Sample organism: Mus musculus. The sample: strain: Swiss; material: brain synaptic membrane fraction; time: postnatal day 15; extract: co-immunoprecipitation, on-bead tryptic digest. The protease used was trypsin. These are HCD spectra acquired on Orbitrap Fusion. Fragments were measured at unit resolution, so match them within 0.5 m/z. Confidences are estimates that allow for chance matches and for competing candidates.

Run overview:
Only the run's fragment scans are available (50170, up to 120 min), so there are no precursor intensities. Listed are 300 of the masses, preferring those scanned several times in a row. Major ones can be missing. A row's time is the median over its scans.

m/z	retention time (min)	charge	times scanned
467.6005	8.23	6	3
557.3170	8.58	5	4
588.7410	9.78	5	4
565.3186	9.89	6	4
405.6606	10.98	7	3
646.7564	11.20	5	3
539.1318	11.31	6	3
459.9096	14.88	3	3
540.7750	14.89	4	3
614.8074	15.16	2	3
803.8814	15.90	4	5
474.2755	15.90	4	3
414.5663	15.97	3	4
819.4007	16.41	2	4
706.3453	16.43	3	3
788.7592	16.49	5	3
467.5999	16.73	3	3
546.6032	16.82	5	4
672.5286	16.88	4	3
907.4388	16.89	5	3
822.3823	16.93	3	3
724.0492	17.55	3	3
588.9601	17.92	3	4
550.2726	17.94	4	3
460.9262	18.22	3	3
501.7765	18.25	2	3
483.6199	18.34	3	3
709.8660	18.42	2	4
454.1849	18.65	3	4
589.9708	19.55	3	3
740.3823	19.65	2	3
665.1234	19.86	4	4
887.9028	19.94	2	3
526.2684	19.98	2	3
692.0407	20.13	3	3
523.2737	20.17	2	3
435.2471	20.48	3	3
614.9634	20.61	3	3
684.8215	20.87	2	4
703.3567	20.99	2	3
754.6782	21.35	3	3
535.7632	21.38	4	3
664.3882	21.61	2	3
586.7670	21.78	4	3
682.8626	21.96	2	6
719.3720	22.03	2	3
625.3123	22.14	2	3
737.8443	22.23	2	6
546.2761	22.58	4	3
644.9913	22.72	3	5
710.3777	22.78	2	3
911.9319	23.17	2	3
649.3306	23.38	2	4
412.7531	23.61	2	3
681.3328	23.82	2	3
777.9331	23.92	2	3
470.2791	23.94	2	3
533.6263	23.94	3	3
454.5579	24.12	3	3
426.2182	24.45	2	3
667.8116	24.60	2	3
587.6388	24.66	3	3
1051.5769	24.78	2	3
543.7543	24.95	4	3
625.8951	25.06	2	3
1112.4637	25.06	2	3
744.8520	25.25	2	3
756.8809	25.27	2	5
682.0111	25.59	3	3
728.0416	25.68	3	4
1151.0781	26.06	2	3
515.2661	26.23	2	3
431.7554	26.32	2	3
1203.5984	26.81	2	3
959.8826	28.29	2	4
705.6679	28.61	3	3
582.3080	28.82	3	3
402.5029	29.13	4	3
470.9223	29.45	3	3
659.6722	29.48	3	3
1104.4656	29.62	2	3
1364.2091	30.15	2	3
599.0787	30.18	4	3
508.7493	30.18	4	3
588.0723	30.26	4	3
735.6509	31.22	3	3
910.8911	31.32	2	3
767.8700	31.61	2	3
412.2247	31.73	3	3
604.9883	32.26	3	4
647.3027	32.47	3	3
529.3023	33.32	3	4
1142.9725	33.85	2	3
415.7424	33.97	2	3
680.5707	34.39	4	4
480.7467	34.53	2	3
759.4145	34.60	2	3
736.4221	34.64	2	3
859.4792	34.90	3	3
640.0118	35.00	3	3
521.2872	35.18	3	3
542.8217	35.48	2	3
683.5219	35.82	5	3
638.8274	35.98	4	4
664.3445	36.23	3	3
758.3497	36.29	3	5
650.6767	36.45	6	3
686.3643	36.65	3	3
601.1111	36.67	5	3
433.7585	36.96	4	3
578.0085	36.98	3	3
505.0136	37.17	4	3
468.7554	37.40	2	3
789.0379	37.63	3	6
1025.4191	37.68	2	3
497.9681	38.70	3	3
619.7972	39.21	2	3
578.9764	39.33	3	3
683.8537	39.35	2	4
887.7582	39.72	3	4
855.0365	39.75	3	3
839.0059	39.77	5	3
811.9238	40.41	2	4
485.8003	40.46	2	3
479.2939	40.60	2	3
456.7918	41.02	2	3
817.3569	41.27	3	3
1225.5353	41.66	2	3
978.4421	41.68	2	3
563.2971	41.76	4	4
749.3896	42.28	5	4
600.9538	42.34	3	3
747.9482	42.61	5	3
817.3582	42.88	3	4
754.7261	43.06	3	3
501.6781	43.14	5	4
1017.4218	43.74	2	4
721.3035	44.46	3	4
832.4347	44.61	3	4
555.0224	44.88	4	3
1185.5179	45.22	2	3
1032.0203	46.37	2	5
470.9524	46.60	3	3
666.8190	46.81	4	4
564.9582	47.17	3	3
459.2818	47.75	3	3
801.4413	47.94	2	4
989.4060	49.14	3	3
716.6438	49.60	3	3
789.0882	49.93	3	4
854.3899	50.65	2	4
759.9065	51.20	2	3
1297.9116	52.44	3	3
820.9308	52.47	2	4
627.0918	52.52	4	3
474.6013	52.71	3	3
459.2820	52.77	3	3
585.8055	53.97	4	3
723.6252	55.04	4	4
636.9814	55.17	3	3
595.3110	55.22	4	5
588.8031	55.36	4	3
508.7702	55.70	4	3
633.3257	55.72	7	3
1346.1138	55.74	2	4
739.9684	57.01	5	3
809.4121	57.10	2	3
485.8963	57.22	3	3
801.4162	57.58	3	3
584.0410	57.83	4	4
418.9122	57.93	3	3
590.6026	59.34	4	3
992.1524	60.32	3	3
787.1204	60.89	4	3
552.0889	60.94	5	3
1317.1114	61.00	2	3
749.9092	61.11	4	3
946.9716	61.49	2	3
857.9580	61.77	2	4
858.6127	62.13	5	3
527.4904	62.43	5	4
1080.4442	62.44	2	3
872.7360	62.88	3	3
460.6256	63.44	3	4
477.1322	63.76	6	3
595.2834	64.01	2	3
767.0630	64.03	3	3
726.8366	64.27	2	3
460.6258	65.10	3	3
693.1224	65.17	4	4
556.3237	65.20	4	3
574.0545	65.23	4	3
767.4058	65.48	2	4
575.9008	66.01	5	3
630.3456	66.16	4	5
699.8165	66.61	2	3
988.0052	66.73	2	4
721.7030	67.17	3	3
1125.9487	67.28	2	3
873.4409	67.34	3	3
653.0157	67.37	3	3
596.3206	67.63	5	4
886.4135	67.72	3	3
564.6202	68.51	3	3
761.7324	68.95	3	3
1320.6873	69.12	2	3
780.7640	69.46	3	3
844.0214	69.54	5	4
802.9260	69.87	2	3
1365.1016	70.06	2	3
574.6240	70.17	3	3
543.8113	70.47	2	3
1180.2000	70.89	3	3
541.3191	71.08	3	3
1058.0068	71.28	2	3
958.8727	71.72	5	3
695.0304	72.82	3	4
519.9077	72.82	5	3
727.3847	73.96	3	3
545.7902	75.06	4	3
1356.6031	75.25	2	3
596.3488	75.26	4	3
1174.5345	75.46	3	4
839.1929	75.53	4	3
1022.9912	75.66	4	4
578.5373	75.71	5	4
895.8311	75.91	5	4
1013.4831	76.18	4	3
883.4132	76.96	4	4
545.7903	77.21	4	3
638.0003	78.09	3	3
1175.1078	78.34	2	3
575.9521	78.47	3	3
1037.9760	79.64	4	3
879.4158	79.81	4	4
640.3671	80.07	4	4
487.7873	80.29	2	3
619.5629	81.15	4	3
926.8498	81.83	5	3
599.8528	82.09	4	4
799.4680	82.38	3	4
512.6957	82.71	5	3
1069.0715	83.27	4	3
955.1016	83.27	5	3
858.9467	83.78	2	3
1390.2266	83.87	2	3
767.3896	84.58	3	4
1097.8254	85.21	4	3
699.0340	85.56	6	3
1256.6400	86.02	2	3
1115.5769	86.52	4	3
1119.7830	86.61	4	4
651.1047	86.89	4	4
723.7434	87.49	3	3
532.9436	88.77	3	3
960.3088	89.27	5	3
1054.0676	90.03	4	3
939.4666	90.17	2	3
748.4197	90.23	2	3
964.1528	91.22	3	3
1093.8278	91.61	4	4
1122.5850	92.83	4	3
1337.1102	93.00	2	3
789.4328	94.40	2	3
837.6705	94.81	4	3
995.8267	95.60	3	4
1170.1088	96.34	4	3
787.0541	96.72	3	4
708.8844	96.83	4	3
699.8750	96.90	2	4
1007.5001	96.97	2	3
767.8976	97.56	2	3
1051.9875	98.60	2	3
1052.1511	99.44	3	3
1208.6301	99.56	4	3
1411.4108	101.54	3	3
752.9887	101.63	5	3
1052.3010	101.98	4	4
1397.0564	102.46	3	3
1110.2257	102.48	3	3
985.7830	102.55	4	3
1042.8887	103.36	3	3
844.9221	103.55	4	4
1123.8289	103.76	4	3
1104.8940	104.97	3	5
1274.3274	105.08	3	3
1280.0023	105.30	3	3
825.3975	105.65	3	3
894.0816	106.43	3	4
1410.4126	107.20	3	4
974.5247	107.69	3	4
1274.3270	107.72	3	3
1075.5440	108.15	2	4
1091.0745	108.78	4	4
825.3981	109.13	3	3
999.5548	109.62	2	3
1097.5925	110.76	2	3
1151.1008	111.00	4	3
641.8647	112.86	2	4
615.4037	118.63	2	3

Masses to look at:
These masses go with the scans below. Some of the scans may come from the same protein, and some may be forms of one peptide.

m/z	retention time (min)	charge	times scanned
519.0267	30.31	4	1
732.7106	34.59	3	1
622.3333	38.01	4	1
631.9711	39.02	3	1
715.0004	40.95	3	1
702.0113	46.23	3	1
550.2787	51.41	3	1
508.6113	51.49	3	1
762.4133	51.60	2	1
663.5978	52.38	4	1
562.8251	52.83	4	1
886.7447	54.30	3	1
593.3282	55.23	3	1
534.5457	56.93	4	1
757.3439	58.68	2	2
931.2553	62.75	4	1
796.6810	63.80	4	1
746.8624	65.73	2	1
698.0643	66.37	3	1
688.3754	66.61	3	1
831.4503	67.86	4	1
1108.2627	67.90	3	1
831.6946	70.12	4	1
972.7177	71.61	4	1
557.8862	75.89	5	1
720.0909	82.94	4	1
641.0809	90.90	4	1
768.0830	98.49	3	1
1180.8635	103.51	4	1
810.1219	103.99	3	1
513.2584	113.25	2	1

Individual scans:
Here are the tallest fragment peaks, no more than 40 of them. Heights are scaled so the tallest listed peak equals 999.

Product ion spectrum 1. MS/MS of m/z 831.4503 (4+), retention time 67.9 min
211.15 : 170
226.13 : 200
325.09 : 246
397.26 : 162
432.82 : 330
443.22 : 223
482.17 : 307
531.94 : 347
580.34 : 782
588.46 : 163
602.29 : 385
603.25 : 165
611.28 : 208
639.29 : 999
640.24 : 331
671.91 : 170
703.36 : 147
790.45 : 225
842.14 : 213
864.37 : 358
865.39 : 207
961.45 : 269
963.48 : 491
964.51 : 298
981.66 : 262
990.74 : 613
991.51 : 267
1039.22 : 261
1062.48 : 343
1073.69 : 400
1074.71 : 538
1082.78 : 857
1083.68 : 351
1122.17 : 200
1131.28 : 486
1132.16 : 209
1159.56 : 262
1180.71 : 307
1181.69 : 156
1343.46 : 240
Explained peaks:
- 602.29: y6
- 703.36: y7 +T
- 790.45: y8 +S
- 961.45: y10 +GN
- 1062.48: y11 +T
- 1159.56: y12 +P
- 580.34: y12²⁺
- 1074.71: y22²⁺
- 1180.71: y24²⁺ +VI
- 443.22: b5
- 639.29: b7 +PV
- 397.26: b9²⁺ +PG
- 864.37: b10 +A
- 432.82: b10²⁺
- 963.48: b11 +V
- 482.17: b11²⁺
- 588.46: b13²⁺ +VI
- 842.14: b18²⁺
- 990.74: b21²⁺ +PSL
- 1082.78: b23²⁺ +PS
- 211.15: b2-NH3
- 981.66: b21-H2O²⁺
- 1073.69: b23-H2O²⁺
- 611.28: a7
- 531.94: b12²⁺ or y11²⁺
- 1039.22: b22²⁺ or y21²⁺
- 1122.17: b24-H2O²⁺ or y23-H2O²⁺
- 1131.28: y23²⁺ or b24²⁺
- 603.25: y6 13C
- 640.24: b7 13C
- 865.39: b10 13C
- 964.51: b11 13C
ID: RASAGPVPGAVVIAEGLHPSLPSPTGNSTPLGTSK
ID confidence: probable, 90%

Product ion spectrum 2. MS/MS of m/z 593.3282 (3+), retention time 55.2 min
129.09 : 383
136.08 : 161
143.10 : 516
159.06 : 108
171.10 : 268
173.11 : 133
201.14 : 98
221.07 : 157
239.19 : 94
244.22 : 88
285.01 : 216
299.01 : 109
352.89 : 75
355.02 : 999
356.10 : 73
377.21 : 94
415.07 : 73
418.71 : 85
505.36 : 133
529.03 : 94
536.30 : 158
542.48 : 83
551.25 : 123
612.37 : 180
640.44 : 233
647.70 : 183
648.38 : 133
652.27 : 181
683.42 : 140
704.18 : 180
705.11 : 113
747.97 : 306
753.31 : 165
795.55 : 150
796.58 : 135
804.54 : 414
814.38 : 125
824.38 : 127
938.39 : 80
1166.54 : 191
Explained peaks:
- 377.21: y3 +TEK
- 505.36: y4 +Q
- 652.27: y5 +F
- 753.31: y6 +T
- 824.38: y7 +A
- 938.39: y8 +N
- 1166.54: y10 +DL
- 647.70: y11²⁺ +K
- 704.18: y12²⁺ +I
- 747.97: y13²⁺ +S
- 804.54: y14²⁺ +I
- 171.10: b2 +AV
- 612.37: b6
- 129.09: y1-H2O
- 795.55: y14-H2O²⁺
- 143.10: a2
ID: AVISIKDLNATFQTEK
ID confidence: confident, 99%

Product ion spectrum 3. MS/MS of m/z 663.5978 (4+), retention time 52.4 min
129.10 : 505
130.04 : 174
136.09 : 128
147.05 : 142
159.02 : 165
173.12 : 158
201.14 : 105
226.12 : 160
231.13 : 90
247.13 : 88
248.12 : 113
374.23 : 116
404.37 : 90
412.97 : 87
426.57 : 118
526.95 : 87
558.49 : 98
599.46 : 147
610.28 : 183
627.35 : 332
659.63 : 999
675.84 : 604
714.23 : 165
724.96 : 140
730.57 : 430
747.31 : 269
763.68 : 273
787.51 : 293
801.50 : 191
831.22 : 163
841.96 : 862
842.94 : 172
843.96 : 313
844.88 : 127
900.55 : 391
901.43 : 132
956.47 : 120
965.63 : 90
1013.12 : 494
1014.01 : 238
Explained peaks:
- 147.05: y1 +K
- 248.12: y2 +T
- 610.28: y5 +QSF
- 558.49: y8²⁺ +RWY
- 843.96: y14²⁺
- 900.55: y15²⁺ +I
- 1013.12: y17²⁺ +PQ
- 787.51: y20³⁺ +VVH
- 841.96: y21³⁺ +Y
- 627.35: b5
- 426.57: b7²⁺ +PQ
- 965.63: b8 +I
- 526.95: b9²⁺ +S
- 412.97: b11³⁺ +AL
- 129.10: y1-H2O
- 231.13: y2-NH3
- 374.23: b3-NH3
- 675.84: b12²⁺ or y17³⁺
- 136.09: imm Y
- 159.02: imm W
ID: KYVVHPQISALNADRWYQSFTK
ID confidence: confident, 99%

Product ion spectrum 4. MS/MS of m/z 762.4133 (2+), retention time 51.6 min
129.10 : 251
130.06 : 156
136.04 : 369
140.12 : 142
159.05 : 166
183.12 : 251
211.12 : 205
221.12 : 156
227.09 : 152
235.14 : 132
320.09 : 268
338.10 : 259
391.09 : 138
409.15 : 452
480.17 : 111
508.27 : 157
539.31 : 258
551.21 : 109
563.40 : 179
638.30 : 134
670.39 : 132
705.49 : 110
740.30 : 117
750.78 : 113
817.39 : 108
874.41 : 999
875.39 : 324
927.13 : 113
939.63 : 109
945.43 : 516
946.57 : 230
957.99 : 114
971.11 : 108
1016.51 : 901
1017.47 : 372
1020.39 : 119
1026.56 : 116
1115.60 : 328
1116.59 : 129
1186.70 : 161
Explained peaks:
- 563.40: y4
- 874.41: y7 +PVD
- 945.43: y8 +A
- 1016.51: y9 +A
- 1115.60: y10 +V
- 1186.70: y11 +A
- 338.10: b3 +SSY
- 409.15: b4 +A
- 508.27: b5 +V
- 129.10: y1-H2O
- 320.09: b3-H2O
- 391.09: b4-H2O
- 480.17: a5
- 551.21: a6
- 136.04: imm Y
- 875.39: y7 13C
- 946.57: y8 13C
- 1017.47: y9 13C
- 1116.59: y10 13C
ID: SSYAVAAPVDFLRK
ID confidence: probable, 90%

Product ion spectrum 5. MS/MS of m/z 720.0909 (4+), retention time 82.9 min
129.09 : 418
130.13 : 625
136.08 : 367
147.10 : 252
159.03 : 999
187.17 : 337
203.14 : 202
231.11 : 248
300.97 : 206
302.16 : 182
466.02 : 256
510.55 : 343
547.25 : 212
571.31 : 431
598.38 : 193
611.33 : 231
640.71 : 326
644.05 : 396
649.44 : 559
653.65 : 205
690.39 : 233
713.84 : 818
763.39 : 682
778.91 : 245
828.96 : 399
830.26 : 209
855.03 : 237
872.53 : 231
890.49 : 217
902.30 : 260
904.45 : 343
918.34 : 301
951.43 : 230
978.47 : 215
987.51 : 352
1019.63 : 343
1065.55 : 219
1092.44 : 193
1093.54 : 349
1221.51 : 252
Explained peaks:
- 147.10: y1 +K
- 918.34: y8
- 1019.63: y9 +T
- 649.44: y11²⁺ +FM
- 713.84: y12²⁺ +E
- 828.96: y14²⁺ +MV
- 872.53: y15²⁺ +S
- 987.51: y17²⁺ +DD
- 187.17: b2 +SV
- 571.31: b5 +RLD
- 904.45: b7 +FW
- 1221.51: b10 +DDS
- 611.33: b10²⁺
- 129.09: y1-H2O
- 978.47: y17-H2O²⁺
- 690.39: a6
- 510.55: b8²⁺ or y9²⁺
- 763.39: y13²⁺ or y7-H2O
- 159.03: imm W
ID: SVRLDFWDDSMVEFMTHHGNLNVK
ID confidence: confident, 99%

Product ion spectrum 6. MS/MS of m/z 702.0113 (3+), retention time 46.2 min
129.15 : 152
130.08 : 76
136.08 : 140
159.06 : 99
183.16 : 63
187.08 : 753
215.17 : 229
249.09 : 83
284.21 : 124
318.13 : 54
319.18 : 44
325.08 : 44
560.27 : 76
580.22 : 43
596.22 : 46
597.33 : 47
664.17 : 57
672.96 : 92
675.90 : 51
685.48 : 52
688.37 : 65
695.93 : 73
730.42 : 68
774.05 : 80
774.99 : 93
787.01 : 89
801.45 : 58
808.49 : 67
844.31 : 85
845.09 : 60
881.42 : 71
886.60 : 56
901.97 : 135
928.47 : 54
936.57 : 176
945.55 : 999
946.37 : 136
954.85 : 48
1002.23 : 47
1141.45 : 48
Explained peaks:
- 284.21: y2 +HK
- 945.55: y7
- 672.96: y11²⁺
- 730.42: y12²⁺ +D
- 787.01: y13²⁺ +L
- 844.31: y14²⁺ +D
- 1002.23: y17²⁺ +LSD
- 215.17: b2 +TL
- 580.22: b11²⁺
- 129.15: y1-H2O
- 928.47: y7-NH3
- 936.57: y16-H2O²⁺
- 187.08: a2
- 901.97: y15²⁺ or b16-H2O²⁺
- 946.37: y7 13C
ID: TLSDDLDEAAKEFQEKHK
ID confidence: confident, 99%

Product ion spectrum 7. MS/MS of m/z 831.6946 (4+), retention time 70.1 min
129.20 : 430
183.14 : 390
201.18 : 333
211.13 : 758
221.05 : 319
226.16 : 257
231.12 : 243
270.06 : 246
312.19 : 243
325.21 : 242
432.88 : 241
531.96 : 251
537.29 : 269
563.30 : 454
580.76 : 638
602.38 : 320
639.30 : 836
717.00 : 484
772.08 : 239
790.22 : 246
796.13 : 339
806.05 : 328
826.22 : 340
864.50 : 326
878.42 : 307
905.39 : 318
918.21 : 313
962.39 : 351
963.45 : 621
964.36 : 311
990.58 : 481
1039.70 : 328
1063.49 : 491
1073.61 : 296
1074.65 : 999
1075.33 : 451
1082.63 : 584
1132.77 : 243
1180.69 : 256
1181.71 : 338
Relative to scan 1, the neutral mass is about 0.98 Da heavier. Shared peaks include that scan's b10, b10²⁺, b11, b21²⁺, b23²⁺, y6, y8 and y12²⁺.
Explained peaks:
- 602.38: y6
- 790.22: y8 +ST
- 905.39: y9 +N[Deamidated]
- 962.39: y10 +G
- 1063.49: y11 +T
- 580.76: y12²⁺ +P
- 1039.70: y21²⁺
- 1075.33: y22²⁺ +A
- 639.30: b7
- 864.50: b10 +PGA
- 432.88: b10²⁺
- 963.45: b11 +V
- 531.96: b12²⁺ +V
- 990.58: b21²⁺
- 1082.63: b23²⁺ +PS
- 1181.71: b25²⁺ +PT
- 1073.61: b23-H2O²⁺
- 129.20: a1 or y1-H2O
- 717.00: b16²⁺ or y22³⁺
- 964.36: b11 13C
ID: RASAGPVPGAVVIAEGLHPSLPSPTGN[Deamidated]STPLGTSK
ID confidence: probable, 90%

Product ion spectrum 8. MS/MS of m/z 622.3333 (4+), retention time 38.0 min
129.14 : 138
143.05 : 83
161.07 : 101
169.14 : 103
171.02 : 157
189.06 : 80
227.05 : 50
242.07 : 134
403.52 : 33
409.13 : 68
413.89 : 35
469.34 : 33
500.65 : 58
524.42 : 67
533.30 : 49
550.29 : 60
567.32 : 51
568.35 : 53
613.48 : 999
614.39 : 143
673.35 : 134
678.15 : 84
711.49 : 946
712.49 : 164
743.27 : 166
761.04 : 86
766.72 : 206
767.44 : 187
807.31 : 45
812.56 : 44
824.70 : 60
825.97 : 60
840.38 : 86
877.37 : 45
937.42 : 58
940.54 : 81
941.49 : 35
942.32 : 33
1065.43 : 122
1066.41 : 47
Explained peaks:
- 613.48: y10²⁺
- 711.49: y12²⁺ +PV
- 940.54: y16²⁺
- 673.35: y17³⁺ +H
- 743.27: y19³⁺ +PL
- 189.06: b2 +ST
- 937.42: b9
- 469.34: b9²⁺
- 1065.43: b10 +Q
- 533.30: b10²⁺
- 171.02: b2-H2O
- 242.07: b3-H2O
- 161.07: a2
- 766.72: y13-H2O²⁺ or y20³⁺
- 1066.41: b10 13C
ID: STAPLHSDQQPVPEQLRIQVSR
ID confidence: probable, 90%

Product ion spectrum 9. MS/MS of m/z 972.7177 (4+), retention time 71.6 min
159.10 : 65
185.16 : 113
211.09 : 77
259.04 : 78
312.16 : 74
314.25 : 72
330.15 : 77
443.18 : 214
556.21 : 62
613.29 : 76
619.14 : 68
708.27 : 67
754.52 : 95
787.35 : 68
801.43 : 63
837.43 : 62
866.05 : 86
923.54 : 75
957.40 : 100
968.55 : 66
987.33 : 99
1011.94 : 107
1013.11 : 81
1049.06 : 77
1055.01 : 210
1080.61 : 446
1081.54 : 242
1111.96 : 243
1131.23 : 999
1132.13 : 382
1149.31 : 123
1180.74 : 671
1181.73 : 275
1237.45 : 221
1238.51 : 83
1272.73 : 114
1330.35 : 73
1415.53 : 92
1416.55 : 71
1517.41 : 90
Explained peaks:
- 801.43: y6
- 866.05: y13²⁺
- 923.54: y14²⁺ +D
- 1080.61: y17²⁺ +GEQ
- 1131.23: y18²⁺ +T
- 754.52: y18³⁺
- 1180.74: y19²⁺ +V
- 787.35: y19³⁺
- 1237.45: y20²⁺ +L
- 1330.35: y22²⁺ +DA
- 1517.41: y26²⁺
- 1011.94: y26³⁺
- 1055.01: y27³⁺ +E
- 1111.96: y29³⁺ +GI
- 1149.31: y30³⁺ +I
- 185.16: b2 +IA
- 314.25: b3 +E
- 443.18: b4 +E
- 556.21: b5 +I
- 613.29: b6 +G
- 1415.53: b14
- 837.43: b8-H2O
- 1272.73: y9 or y21²⁺
- 968.55: prec-H2O⁴⁺
- 159.10: imm W
- 1416.55: b14 13C
ID: IAEEIGIEGSDDDALVTGEQDEELSRWEQEQIRK
ID confidence: confident, 99%

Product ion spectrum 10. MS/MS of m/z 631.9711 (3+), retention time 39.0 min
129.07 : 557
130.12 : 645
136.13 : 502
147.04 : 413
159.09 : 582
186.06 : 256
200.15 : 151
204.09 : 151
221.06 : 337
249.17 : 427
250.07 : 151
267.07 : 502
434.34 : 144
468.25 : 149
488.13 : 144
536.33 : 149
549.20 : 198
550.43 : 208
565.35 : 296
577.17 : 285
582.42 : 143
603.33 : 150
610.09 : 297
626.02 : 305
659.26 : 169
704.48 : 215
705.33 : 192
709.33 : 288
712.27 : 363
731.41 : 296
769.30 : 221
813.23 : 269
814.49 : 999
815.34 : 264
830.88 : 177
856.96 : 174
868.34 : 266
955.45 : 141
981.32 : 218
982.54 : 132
Explained peaks:
- 147.04: y1 +K
- 577.17: y5
- 705.33: y6 +K
- 868.34: y7 +Y
- 981.32: y8 +L
- 814.49: y13²⁺
- 267.07: b2 +EH
- 659.26: b10²⁺
- 129.07: y1-H2O
- 709.33: y11²⁺ or b6-H2O
- 626.02: prec-H2O³⁺
- 136.13: imm Y
- 159.09: imm W
ID: EHPLSYWLYKEDGEK
ID confidence: confident, 99%

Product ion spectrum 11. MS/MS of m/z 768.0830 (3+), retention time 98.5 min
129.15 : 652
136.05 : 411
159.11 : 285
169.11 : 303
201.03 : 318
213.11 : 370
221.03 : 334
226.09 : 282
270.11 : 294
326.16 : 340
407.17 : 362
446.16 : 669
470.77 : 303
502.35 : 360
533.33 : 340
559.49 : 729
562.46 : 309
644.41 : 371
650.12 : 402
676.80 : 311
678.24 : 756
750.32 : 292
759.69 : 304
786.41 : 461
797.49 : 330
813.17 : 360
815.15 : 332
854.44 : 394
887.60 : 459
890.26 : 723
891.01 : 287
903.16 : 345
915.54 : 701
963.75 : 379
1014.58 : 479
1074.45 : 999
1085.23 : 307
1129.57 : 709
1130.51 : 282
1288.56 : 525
Explained peaks:
- 446.16: y4
- 786.41: y7 +QVI
- 915.54: y8 +E
- 1014.58: y9 +V
- 1129.57: y10 +D
- 650.12: y12²⁺ +AV
- 813.17: y15²⁺ +PDL
- 159.11: b2 +AS
- 678.24: b6
- 890.26: b8 +PD
- 502.35: b9²⁺ +L
- 1074.45: b10 +A
- 1288.56: b12 +VD
- 750.32: b14-NH3²⁺ or b14-H2O²⁺
- 136.05: imm Y
- 1130.51: y10 13C
ID: ASRYSIPDLAVDVEQVIGLEK
ID confidence: confident, 99%

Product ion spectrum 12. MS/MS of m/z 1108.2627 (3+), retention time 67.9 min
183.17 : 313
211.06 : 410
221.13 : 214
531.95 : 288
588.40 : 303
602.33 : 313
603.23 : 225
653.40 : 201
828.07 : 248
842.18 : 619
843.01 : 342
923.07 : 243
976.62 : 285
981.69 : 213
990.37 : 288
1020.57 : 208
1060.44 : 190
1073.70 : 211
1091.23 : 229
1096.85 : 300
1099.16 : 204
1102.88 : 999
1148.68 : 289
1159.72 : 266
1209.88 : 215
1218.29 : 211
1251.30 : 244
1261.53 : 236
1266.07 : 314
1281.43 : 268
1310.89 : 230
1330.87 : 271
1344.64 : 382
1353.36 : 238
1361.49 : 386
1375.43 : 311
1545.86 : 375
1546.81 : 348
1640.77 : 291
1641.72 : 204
The same neutral mass as scan 1, in a different charge state and at about the same time. Recurring here: that scan's b13²⁺, b18²⁺, b21²⁺, y6 and y12.
Explained peaks:
- 602.33: y6
- 1159.72: y12
- 1640.77: y17
- 1266.07: y26²⁺
- 588.40: b13²⁺
- 1545.86: b17
- 842.18: b18²⁺ +H
- 990.37: b21²⁺ +PSL
- 1310.89: b28²⁺
- 1361.49: b29²⁺ +T
- 211.06: b2-NH3
- 981.69: b21-H2O²⁺
- 1073.70: b23-H2O²⁺
- 531.95: b12²⁺ or y11²⁺
- 1546.81: b17 13C
- 1641.72: y17 13C
ID: RASAGPVPGAVVIAEGLHPSLPSPTGNSTPLGTSK
ID confidence: probable, 90%

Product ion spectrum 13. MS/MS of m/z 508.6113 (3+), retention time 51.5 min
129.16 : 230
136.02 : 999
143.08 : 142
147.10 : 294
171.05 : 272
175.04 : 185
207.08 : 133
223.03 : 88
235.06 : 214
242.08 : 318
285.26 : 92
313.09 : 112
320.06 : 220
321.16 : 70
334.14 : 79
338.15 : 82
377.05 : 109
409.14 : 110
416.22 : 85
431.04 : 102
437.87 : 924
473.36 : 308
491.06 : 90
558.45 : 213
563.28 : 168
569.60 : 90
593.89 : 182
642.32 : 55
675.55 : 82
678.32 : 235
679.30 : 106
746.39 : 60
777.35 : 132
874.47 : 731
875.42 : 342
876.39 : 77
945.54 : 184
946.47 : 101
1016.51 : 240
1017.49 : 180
The same neutral mass as scan 4, at another charge and at about the same time. Recurring here: that scan's b3, b4, y4, y7, y8 and y9.
Explained peaks:
- 147.10: y1 +K
- 416.22: y3 +LR
- 563.28: y4 +F
- 678.32: y5 +D
- 777.35: y6 +V
- 874.47: y7 +P
- 437.87: y7²⁺
- 945.54: y8 +A
- 473.36: y8²⁺
- 1016.51: y9 +A
- 558.45: y10²⁺ +V
- 593.89: y11²⁺ +A
- 675.55: y12²⁺ +Y
- 175.04: b2 +SS
- 338.15: b3 +Y
- 409.14: b4 +A
- 285.26: y2-H2O
- 320.06: b3-H2O
- 136.02: imm Y
- 679.30: y5 13C
- 875.42: y7 13C
- 946.47: y8 13C
- 1017.49: y9 13C
ID: SSYAVAAPVDFLRK
ID confidence: confident, 99%

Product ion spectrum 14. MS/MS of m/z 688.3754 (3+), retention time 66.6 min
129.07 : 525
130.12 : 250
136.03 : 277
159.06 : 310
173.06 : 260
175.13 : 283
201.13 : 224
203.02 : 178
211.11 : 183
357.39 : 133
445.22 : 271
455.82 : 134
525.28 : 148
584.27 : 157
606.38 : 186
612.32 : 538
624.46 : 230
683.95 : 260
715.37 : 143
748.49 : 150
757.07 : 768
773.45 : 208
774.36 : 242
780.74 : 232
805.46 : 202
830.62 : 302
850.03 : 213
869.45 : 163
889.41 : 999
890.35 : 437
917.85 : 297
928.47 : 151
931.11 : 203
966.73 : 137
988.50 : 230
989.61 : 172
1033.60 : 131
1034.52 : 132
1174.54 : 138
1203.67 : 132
Explained peaks:
- 175.13: y1 +R
- 889.41: y8
- 445.22: y8²⁺
- 988.50: y9 +V
- 1203.67: y11 +SK
- 757.07: y14²⁺ +PVL
- 830.62: y15²⁺ +F
- 931.11: y17²⁺ +NS
- 966.73: y18²⁺ +A
- 203.02: b2 +MA
- 159.06: b3²⁺ +N
- 1174.54: b11
- 774.36: y7-H2O
- 136.03: imm Y
- 890.35: y8 13C
- 989.61: y9 13C
ID: MANSFPVLSKVPGYGLQVR
ID confidence: probable, 90%

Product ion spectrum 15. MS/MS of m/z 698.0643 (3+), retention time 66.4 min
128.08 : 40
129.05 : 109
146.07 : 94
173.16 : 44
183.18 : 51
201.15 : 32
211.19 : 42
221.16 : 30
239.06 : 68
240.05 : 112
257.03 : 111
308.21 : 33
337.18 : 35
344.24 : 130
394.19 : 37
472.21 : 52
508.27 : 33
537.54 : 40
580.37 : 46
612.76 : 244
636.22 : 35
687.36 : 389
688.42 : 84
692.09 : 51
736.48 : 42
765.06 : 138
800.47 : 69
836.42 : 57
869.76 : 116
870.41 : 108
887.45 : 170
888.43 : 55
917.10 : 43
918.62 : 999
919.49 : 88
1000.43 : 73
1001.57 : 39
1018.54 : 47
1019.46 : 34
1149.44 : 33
Explained peaks:
- 687.36: y6
- 344.24: y6²⁺
- 800.47: y7 +L
- 887.45: y8 +S
- 1000.43: y9 +L
- 736.48: y14²⁺
- 765.06: y15²⁺ +G
- 869.76: y17²⁺ +PL
- 918.62: y18²⁺ +P
- 612.76: y18³⁺
- 257.03: b2 +QQ
- 129.05: b2²⁺
- 239.06: b2-H2O
- 240.05: b2-NH3
- 337.18: b3-NH3
- 692.09: prec-H2O³⁺
- 688.42: y6 13C
- 888.43: y8 13C
- 1001.57: y9 13C
ID: QQPPLGPSSSLLSLPSLKSR
ID confidence: probable, 90%

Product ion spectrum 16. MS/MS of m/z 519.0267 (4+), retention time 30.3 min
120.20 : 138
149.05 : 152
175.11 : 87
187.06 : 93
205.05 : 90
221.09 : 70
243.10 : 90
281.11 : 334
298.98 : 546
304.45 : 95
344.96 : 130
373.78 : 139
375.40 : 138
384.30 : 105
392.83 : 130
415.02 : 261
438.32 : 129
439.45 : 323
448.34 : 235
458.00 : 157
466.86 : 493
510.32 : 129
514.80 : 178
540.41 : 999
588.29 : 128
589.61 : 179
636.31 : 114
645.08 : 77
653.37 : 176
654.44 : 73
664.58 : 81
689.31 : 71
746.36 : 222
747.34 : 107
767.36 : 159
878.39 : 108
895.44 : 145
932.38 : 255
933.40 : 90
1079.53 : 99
Explained peaks:
- 175.11: y1 +R
- 588.29: y5
- 689.31: y6 +T
- 746.36: y7 +G
- 373.78: y7²⁺
- 438.32: y8²⁺ +E
- 932.38: y9 +G
- 466.86: y9²⁺
- 1079.53: y10 +F
- 540.41: y10²⁺
- 589.61: y11²⁺ +V
- 653.37: b6
- 895.44: b8 +NQ
- 448.34: b8²⁺
- 664.58: b12²⁺
- 645.08: y12-H2O²⁺
- 636.31: b6-NH3
- 878.39: b8-NH3
- 384.30: b7²⁺ or y3-H2O
- 767.36: b7 or y14²⁺
- 514.80: prec-H2O⁴⁺
- 654.44: b6 13C
- 747.34: y7 13C
- 933.40: y9 13C
ID: QGRPTINQVFGEGTDAVKR
ID confidence: confident, 99%

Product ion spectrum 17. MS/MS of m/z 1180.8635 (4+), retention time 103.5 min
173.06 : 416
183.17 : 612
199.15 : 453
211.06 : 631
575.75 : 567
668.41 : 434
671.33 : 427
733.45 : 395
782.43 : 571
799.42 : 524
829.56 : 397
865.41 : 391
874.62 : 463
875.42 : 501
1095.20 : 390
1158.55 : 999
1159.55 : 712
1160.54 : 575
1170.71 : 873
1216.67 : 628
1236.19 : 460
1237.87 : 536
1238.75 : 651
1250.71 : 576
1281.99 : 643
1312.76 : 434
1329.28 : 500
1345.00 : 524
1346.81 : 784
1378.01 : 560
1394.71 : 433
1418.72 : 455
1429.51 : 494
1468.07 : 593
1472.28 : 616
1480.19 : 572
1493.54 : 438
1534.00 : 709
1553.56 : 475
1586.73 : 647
Explained peaks: -
ID: unassigned

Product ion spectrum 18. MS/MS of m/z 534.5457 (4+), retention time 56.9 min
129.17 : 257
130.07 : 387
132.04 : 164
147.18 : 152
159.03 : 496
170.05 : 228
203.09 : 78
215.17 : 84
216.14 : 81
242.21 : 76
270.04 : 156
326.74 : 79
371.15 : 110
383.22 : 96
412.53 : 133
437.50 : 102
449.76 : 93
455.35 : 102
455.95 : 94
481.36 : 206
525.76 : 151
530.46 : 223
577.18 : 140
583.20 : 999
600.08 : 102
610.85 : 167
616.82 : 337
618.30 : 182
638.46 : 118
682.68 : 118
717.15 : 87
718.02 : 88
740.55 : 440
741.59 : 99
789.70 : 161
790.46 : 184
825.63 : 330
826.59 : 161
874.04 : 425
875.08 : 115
Explained peaks:
- 147.18: y1 +K
- 455.95: y11³⁺
- 740.55: y12²⁺ +D
- 825.63: y14²⁺ +AV
- 874.04: y15²⁺ +P
- 583.20: y15³⁺
- 616.82: y16³⁺ +T
- 130.07: y1-NH3
- 242.21: y4-H2O²⁺
- 270.04: b2-H2O
- 371.15: b3-H2O or y3-NH3
- 159.03: imm W
ID: WTTPAVDEHSQLRLLLQK
ID confidence: probable, 90%

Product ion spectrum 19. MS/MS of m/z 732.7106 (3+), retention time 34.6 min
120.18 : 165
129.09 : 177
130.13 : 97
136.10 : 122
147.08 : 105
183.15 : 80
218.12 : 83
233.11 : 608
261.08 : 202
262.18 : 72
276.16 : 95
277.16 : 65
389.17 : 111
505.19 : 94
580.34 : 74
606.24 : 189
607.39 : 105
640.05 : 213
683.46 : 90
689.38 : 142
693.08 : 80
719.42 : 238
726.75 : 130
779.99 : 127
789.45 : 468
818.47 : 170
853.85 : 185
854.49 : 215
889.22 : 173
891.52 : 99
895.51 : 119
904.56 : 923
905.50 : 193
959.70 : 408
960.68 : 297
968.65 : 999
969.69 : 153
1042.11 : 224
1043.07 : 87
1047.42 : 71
Explained peaks:
- 147.08: y1 +K
- 218.12: y2 +A
- 505.19: y5 +ESA
- 606.24: y6 +T
- 719.42: y7 +L
- 818.47: y8 +V
- 789.45: y15²⁺
- 853.85: y16²⁺ +E
- 904.56: y17²⁺ +T
- 968.65: y18²⁺ +Q
- 1042.11: y19²⁺ +F
- 261.08: b2 +LF
- 389.17: b3 +Q
- 129.09: y1-H2O
- 895.51: y17-H2O²⁺
- 959.70: y18-H2O²⁺
- 233.11: a2
- 726.75: prec-H2O³⁺
ID: LFQTESSQRETAVLTESAAK
ID confidence: confident, 99%

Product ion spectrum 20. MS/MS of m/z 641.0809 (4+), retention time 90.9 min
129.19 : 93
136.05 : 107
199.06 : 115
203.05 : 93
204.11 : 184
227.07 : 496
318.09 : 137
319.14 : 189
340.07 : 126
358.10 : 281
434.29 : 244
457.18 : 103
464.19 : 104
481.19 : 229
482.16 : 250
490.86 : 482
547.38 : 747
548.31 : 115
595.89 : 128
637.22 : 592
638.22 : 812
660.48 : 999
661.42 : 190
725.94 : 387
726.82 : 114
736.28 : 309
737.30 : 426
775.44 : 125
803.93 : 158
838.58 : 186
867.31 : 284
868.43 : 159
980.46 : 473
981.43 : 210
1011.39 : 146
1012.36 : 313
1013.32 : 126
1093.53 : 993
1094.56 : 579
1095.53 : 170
Explained peaks:
- 204.11: y2 +GK
- 319.14: y3 +N[Deamidated]
- 482.16: y4 +Y
- 638.22: y6 +GV
- 737.30: y7 +V
- 1012.36: y10 +GSM
- 867.31: b7
- 434.29: b7²⁺
- 980.46: b8 +I
- 490.86: b8²⁺
- 1093.53: b9 +L
- 547.38: b9²⁺
- 595.89: b10²⁺ +P
- 660.48: b11²⁺ +E
- 725.94: b12²⁺ +M
- 775.44: b13²⁺ +V
- 803.93: b14²⁺ +G
- 464.19: y4-H2O
- 736.28: b6-H2O
- 838.58: b15-H2O²⁺
- 136.05: imm Y
- 981.43: b8 13C
- 1013.32: y10 13C
- 1094.56: b9 13C
ID: THLRDMIILPEMVGSMVGVYN[Deamidated]GK
ID confidence: likely, 75%
Other contenders: THLRDMIILPEMVGSMVGVYNGK selected as M+1 [unlikely, 10%]

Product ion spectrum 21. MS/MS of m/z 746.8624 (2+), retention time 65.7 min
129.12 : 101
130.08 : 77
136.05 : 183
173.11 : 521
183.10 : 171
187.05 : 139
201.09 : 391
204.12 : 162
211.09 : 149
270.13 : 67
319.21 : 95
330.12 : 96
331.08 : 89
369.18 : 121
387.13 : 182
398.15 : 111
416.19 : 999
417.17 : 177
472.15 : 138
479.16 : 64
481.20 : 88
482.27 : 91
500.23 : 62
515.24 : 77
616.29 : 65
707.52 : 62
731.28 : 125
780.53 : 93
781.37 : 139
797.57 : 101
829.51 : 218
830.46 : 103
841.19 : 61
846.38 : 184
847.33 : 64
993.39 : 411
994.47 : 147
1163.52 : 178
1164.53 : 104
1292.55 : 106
Explained peaks:
- 204.12: y2 +GK
- 319.21: y3 +D
- 416.19: y4 +P
- 515.24: y5 +V
- 616.29: y6 +T
- 731.28: y7 +D
- 846.38: y8 +D
- 993.39: y9 +F
- 1163.52: y11 +GI
- 1292.55: y12 +E
- 201.09: b2 +SL
- 330.12: b3 +E
- 387.13: b4 +G
- 500.23: b5 +I
- 129.12: y1-H2O
- 187.05: y2-NH3
- 398.15: y4-H2O
- 183.10: b2-H2O
- 369.18: b4-H2O
- 482.27: b5-H2O
- 173.11: a2
- 472.15: a5
- 417.17: y4 13C
- 847.33: y8 13C
- 994.47: y9 13C
- 1164.53: y11 13C
ID: SLEGIFDDTVPDGK
ID confidence: confident, 99%

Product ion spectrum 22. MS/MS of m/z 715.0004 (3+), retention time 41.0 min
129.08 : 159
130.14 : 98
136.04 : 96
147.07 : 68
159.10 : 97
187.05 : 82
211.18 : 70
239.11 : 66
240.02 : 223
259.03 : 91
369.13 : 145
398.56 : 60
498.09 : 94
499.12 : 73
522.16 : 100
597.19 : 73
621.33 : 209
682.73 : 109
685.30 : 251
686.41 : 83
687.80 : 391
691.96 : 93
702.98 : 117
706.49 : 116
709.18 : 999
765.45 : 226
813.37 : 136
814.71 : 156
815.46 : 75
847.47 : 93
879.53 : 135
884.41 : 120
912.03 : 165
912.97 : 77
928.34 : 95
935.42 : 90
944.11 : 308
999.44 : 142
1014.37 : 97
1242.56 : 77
Explained peaks:
- 522.16: y4
- 685.30: y5 +Y
- 813.37: y6 +Q
- 884.41: y7 +A
- 999.44: y8 +D
- 691.96: y11²⁺ +RNL
- 765.45: y12²⁺ +F
- 879.53: y14²⁺ +EV
- 944.11: y15²⁺ +E
- 129.08: b2²⁺ +QQ
- 239.11: b2-H2O
- 240.02: b2-NH3
- 369.13: b3-NH3
- 597.19: b5-NH3
- 1242.56: b10-NH3
- 621.33: b10-H2O²⁺
- 935.42: y15-NH3²⁺ or y15-H2O²⁺
- 709.18: prec-H2O³⁺
- 136.04: imm Y
- 686.41: y5 13C
ID: QQEEVFRNLDAQYEM[Oxidation]AR
ID confidence: confident, 99%

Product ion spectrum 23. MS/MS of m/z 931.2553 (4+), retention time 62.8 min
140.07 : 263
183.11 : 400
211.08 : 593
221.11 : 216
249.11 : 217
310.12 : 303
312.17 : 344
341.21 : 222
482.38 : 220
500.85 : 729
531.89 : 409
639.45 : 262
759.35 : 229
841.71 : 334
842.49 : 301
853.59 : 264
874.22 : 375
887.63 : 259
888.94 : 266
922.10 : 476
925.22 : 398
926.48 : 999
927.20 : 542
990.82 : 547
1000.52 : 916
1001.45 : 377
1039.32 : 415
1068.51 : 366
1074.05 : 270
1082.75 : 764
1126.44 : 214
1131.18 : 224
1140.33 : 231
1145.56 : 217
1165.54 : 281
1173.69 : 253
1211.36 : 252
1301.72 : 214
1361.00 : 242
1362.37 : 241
Explained peaks:
- 1000.52: y9
- 500.85: y9²⁺
- 1173.69: y23²⁺
- 1165.54: y36³⁺
- 639.45: b7
- 482.38: b11²⁺
- 531.89: b12²⁺ +V
- 990.82: b21²⁺
- 1039.32: b22²⁺ +P
- 1082.75: b23²⁺ +S
- 1131.18: b24²⁺ +P
- 874.22: b28³⁺
- 1361.00: b29²⁺ +T
- 211.08: b2-NH3
- 925.22: b20-H2O²⁺
- 1301.72: b28-H2O²⁺
- 1074.05: b23-NH3²⁺ or b23-H2O²⁺
- 1145.56: y22²⁺ or b36³⁺
- 926.48: prec-H2O⁴⁺
- 1001.45: y9 13C
ID: RASAGPVPGAVVIAEGLHPSLPSPTGNSTPLGTSKEIR selected as M+1
ID confidence: likely, 80%
Other contenders: RASAGPVPGAVVIAEGLHPSLPSPTGN[Deamidated]STPLGTSKEIR [unlikely, 5%]
Either deamidation, or the instrument picked a heavier isotope.

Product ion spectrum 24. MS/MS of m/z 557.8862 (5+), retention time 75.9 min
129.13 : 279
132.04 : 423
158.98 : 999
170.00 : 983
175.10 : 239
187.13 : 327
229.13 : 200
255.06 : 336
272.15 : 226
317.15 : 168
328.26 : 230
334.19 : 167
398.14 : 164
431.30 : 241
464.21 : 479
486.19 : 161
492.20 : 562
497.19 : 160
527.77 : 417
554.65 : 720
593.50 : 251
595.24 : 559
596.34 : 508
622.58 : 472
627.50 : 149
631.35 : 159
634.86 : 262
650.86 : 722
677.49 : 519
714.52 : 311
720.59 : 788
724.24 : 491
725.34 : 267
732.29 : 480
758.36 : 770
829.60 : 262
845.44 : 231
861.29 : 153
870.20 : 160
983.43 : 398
Explained peaks:
- 175.10: y1 +R
- 317.15: y3 +AA
- 464.21: y4 +F
- 595.24: y5 +M
- 724.24: y6 +E
- 861.29: y7 +H
- 431.30: y7²⁺
- 634.86: y15³⁺
- 677.49: y16³⁺ +K
- 720.59: y17³⁺ +E
- 829.60: y20³⁺ +DVI
- 627.50: b5
- 593.50: b14³⁺
- 229.13: y2-NH3
- 272.15: a2
- 486.19: a4
- 758.36: y18³⁺ or b12-H2O²⁺
- 158.98: imm W
- 725.34: y6 13C
ID: WLDVIEKDLHRQFPFHEMFAAR
ID confidence: confident, 99%

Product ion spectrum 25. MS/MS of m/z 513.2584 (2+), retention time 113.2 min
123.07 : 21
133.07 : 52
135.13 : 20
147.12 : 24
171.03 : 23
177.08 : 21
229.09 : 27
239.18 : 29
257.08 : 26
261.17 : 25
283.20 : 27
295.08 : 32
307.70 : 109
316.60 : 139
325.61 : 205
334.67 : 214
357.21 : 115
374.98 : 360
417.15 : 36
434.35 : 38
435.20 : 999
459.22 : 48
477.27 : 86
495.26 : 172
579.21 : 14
Explained peaks: -
ID: unidentified

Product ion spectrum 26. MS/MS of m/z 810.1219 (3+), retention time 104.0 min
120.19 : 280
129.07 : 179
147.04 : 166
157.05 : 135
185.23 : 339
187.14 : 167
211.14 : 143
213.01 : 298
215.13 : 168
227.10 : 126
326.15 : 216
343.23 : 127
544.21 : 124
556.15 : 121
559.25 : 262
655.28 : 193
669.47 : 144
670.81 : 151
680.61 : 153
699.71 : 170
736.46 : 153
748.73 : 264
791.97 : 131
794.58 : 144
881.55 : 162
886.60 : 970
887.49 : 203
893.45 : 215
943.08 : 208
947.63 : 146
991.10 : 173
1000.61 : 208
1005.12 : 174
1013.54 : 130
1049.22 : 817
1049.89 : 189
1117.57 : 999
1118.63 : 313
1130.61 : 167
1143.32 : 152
Explained peaks:
- 147.04: y1 +K
- 794.58: y6
- 1117.57: y9 +PLI
- 886.60: y15²⁺
- 943.08: y16²⁺ +L
- 1000.61: y17²⁺ +D
- 1049.22: y18²⁺ +P
- 699.71: y18³⁺
- 748.73: y19³⁺ +F
- 185.23: b2 +LA
- 544.21: b5 +FPD
- 129.07: y1-H2O
- 736.46: b7-H2O
- 157.05: a2
- 559.25: y14³⁺ or y9²⁺
- 120.19: imm F
- 1118.63: y9 13C
ID: LAFPDLPESELVPLITRNYLK
ID confidence: probable, 90%

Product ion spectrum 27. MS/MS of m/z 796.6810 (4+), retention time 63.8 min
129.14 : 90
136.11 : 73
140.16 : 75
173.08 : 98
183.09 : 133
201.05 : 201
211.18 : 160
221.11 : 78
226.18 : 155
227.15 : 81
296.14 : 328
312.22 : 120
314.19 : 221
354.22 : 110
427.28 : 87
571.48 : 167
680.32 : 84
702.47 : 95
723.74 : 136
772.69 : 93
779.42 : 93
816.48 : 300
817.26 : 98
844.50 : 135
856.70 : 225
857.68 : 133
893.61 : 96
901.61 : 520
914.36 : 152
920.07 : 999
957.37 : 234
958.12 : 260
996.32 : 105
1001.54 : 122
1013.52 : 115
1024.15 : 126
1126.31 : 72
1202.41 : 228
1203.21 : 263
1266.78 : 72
Explained peaks:
- 702.47: y6
- 914.36: y8 +IV
- 1001.54: y9 +S
- 680.32: y12²⁺ +QDD
- 723.74: y13²⁺ +S
- 816.48: y15²⁺ +GQ
- 901.61: y17²⁺ +GI
- 958.12: y18²⁺ +I
- 1202.41: y22²⁺
- 1266.78: y23²⁺ +K
- 920.07: y25³⁺ +PQ
- 201.05: b2 +IS
- 314.19: b3 +I
- 427.28: b4 +L
- 1013.52: b28³⁺
- 129.14: y1-H2O
- 183.09: b2-H2O
- 296.14: b3-H2O
- 1126.31: b21-H2O²⁺
- 173.08: a2
- 136.11: imm Y
ID: ISILPQKPYNDIGIGQSQDDSIVGLRQTK
ID confidence: confident, 99%

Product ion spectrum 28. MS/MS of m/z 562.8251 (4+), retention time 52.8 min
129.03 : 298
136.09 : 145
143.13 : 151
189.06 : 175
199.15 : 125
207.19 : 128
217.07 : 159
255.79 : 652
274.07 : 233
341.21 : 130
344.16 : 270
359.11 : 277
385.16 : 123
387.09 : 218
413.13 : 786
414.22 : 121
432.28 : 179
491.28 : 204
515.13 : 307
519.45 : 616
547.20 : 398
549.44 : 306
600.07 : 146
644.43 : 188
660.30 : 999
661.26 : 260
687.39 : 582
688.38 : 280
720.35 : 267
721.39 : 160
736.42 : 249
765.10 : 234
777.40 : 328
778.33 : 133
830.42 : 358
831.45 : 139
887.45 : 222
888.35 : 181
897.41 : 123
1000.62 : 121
Against scan 15, the neutral mass is about 156.10 Da heavier. Recurring here: that scan's y6, y6²⁺, y8, y9, y14²⁺ and y15²⁺. Moved by the same mass, divided by the ion's charge: scan 15's b2 to 413.13 (b3 here), b2²⁺ to 207.19 (b3²⁺ here).
Explained peaks:
- 687.39: y6
- 344.16: y6²⁺
- 887.45: y8 +SL
- 1000.62: y9 +L
- 644.43: y12²⁺ +SSL
- 736.42: y14²⁺ +PS
- 491.28: y14³⁺
- 765.10: y15²⁺ +G
- 143.13: b2²⁺ +RQ
- 413.13: b3 +Q
- 207.19: b3²⁺
- 255.79: b4²⁺ +P
- 720.35: b6 +PL
- 777.40: b7 +G
- 830.42: b16²⁺
- 129.03: a1
- 385.16: a3
- 414.22: b3 13C
- 688.38: y6 13C
- 721.39: b6 13C
- 778.33: b7 13C
ID: RQQPPLGPSSSLLSLPSLKSR
ID confidence: confident, 99%

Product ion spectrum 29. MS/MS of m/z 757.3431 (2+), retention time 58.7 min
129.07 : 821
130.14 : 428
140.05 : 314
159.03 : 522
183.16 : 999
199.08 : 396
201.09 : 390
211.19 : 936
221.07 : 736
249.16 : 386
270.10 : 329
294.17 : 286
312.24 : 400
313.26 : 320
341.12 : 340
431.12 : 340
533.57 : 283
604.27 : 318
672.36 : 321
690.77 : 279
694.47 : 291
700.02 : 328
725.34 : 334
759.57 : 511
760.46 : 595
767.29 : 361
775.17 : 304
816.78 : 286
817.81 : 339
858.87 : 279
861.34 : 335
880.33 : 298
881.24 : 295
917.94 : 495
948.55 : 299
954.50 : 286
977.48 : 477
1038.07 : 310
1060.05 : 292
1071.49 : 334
Explained peaks: -
ID: unassigned

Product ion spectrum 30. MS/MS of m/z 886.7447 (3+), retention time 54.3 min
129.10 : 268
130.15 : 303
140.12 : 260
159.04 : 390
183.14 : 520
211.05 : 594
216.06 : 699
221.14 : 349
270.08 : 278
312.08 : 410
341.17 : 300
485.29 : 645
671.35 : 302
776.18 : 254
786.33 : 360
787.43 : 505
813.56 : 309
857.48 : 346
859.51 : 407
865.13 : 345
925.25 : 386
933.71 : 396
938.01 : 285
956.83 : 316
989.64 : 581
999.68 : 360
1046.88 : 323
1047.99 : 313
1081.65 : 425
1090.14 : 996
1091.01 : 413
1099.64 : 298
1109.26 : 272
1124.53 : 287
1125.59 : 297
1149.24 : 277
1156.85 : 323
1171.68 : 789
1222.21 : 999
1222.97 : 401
Explained peaks:
- 485.29: y5
- 671.35: y7 +AD
- 786.33: y8 +D
- 857.48: y9 +A
- 989.64: y20²⁺
- 1046.88: y21²⁺ +N
- 1090.14: y22²⁺ +S
- 1222.21: y24²⁺ +TY
- 216.06: b2 +SQ
- 159.04: y3²⁺ or b3²⁺
- 1171.68: y23²⁺ or b23²⁺
ID: SQTYSNGFGAARDGLEFADADAPAAR
ID confidence: probable, 90%

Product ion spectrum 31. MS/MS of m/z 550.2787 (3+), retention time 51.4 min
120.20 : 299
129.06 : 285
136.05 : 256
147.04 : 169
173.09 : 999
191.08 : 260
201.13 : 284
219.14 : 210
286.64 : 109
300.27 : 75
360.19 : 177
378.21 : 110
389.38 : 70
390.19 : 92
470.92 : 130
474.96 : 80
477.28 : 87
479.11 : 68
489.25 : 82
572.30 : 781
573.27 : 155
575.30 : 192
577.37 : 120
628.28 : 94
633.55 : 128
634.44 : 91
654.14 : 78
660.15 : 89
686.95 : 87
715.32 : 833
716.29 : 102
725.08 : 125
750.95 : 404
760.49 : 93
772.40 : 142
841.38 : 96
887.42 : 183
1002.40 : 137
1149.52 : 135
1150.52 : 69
Against scan 21, the neutral mass is about 156.10 Da heavier. The peaks in common include that scan's b2. Shifted by that mass: scan 21's y2 to 360.19 (y3 here), y4 to 572.30 (y5 here), y6 to 772.40 (y7 here), y7 to 887.42 (y8 here), y8 to 1002.40 (y9 here).
Explained peaks:
- 360.19: y3 +GKR
- 572.30: y5 +PD
- 286.64: y5²⁺
- 772.40: y7 +TV
- 887.42: y8 +D
- 1002.40: y9 +D
- 1149.52: y10 +F
- 575.30: y10²⁺
- 660.15: y12²⁺ +GI
- 725.08: y13²⁺ +E
- 201.13: b2 +SL
- 173.09: a2
- 573.27: y5 13C
- 1150.52: y10 13C
ID: SLEGIFDDTVPDGKR
ID confidence: confident, 99%

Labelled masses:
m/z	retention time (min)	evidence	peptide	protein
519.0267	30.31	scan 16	QGRPTINQVFGEGTDAVKR	Tiam1
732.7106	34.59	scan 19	LFQTESSQRETAVLTESAAK	Pbxip1
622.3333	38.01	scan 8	STAPLHSDQQPVPEQLRIQVSR	Dgkz
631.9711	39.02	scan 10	EHPLSYWLYKEDGEK	Dync2i1
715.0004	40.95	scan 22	QQEEVFRNLDAQYEM[Oxidation]AR	Rsrc2
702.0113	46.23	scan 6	TLSDDLDEAAKEFQEKHK	Nat10
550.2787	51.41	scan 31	SLEGIFDDTVPDGKR	Tiam1
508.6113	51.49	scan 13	SSYAVAAPVDFLRK	Pitpnm1
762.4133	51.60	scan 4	SSYAVAAPVDFLRK	Pitpnm1
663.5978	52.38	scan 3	KYVVHPQISALNADRWYQSFTK	Mrps30
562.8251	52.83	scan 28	RQQPPLGPSSSLLSLPSLKSR	Tbc1d10b
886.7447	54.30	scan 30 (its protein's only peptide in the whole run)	SQTYSNGFGAARDGLEFADADAPAAR	Otud7a (rests on one peptide)
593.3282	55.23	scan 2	AVISIKDLNATFQTEK	Adap2
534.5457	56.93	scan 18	WTTPAVDEHSQLRLLLQK	Dync2i1
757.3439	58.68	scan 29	unknown	-
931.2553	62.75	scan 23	RASAGPVPGAVVIAEGLHPSLPSPTGNSTPLGTSKEIR selected as M+1 (uncertain)	Tbc1d10b
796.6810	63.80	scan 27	ISILPQKPYNDIGIGQSQDDSIVGLRQTK	Rapgef2
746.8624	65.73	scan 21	SLEGIFDDTVPDGK	Tiam1
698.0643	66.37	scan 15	QQPPLGPSSSLLSLPSLKSR	Tbc1d10b
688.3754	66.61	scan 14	MANSFPVLSKVPGYGLQVR	Cwc25
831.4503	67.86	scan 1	RASAGPVPGAVVIAEGLHPSLPSPTGNSTPLGTSK	Tbc1d10b
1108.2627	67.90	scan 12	RASAGPVPGAVVIAEGLHPSLPSPTGNSTPLGTSK	Tbc1d10b
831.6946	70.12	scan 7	RASAGPVPGAVVIAEGLHPSLPSPTGN[Deamidated]STPLGTSK	Tbc1d10b
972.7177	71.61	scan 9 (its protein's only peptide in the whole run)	IAEEIGIEGSDDDALVTGEQDEELSRWEQEQIRK	Paxbp1 (rests on one peptide)
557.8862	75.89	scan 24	WLDVIEKDLHRQFPFHEMFAAR	Tbc1d10b
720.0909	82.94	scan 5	SVRLDFWDDSMVEFMTHHGNLNVK	Adap2
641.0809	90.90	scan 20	THLRDMIILPEMVGSMVGVYN[Deamidated]GK (modification uncertain)	Rps15
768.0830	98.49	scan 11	ASRYSIPDLAVDVEQVIGLEK	Rapgef2
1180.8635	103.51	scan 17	unknown	-
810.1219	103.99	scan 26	LAFPDLPESELVPLITRNYLK	Adap2
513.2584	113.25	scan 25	unknown	-

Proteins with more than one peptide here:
- Scans 1, 7, 12, 15, 23, 24 and 28: 5 peptides of TBC1 domain family member 10B (Tbc1d10b, Q8BHL3). These scans cover residues 385-406, 634-654 and 671-708 of its 798 residues.
- Scans 2, 5 and 26: 3 peptides of Arf-GAP with dual PH domain-containing protein 2 (Adap2, Q8R2V5). These scans cover residues 63-86, 176-191 and 238-258 of its 381 residues.
- Scans 10 and 18: 2 peptides of Cytoplasmic dynein 2 intermediate chain 1 (Dync2i1, Q8C761). These scans cover residues 202-216 and 982-999 of its 999 residues.
- Scans 11 and 27: 2 peptides of Rap guanine nucleotide exchange factor 2 (Rapgef2, Q8CHG7). These scans cover residues 497-517 and 542-570 of its 1496 residues.
- Scans 16, 21 and 31: 3 peptides of Rho guanine nucleotide exchange factor TIAM1 (Tiam1, Q60610). These scans cover residues 707-740 of its 1591 residues.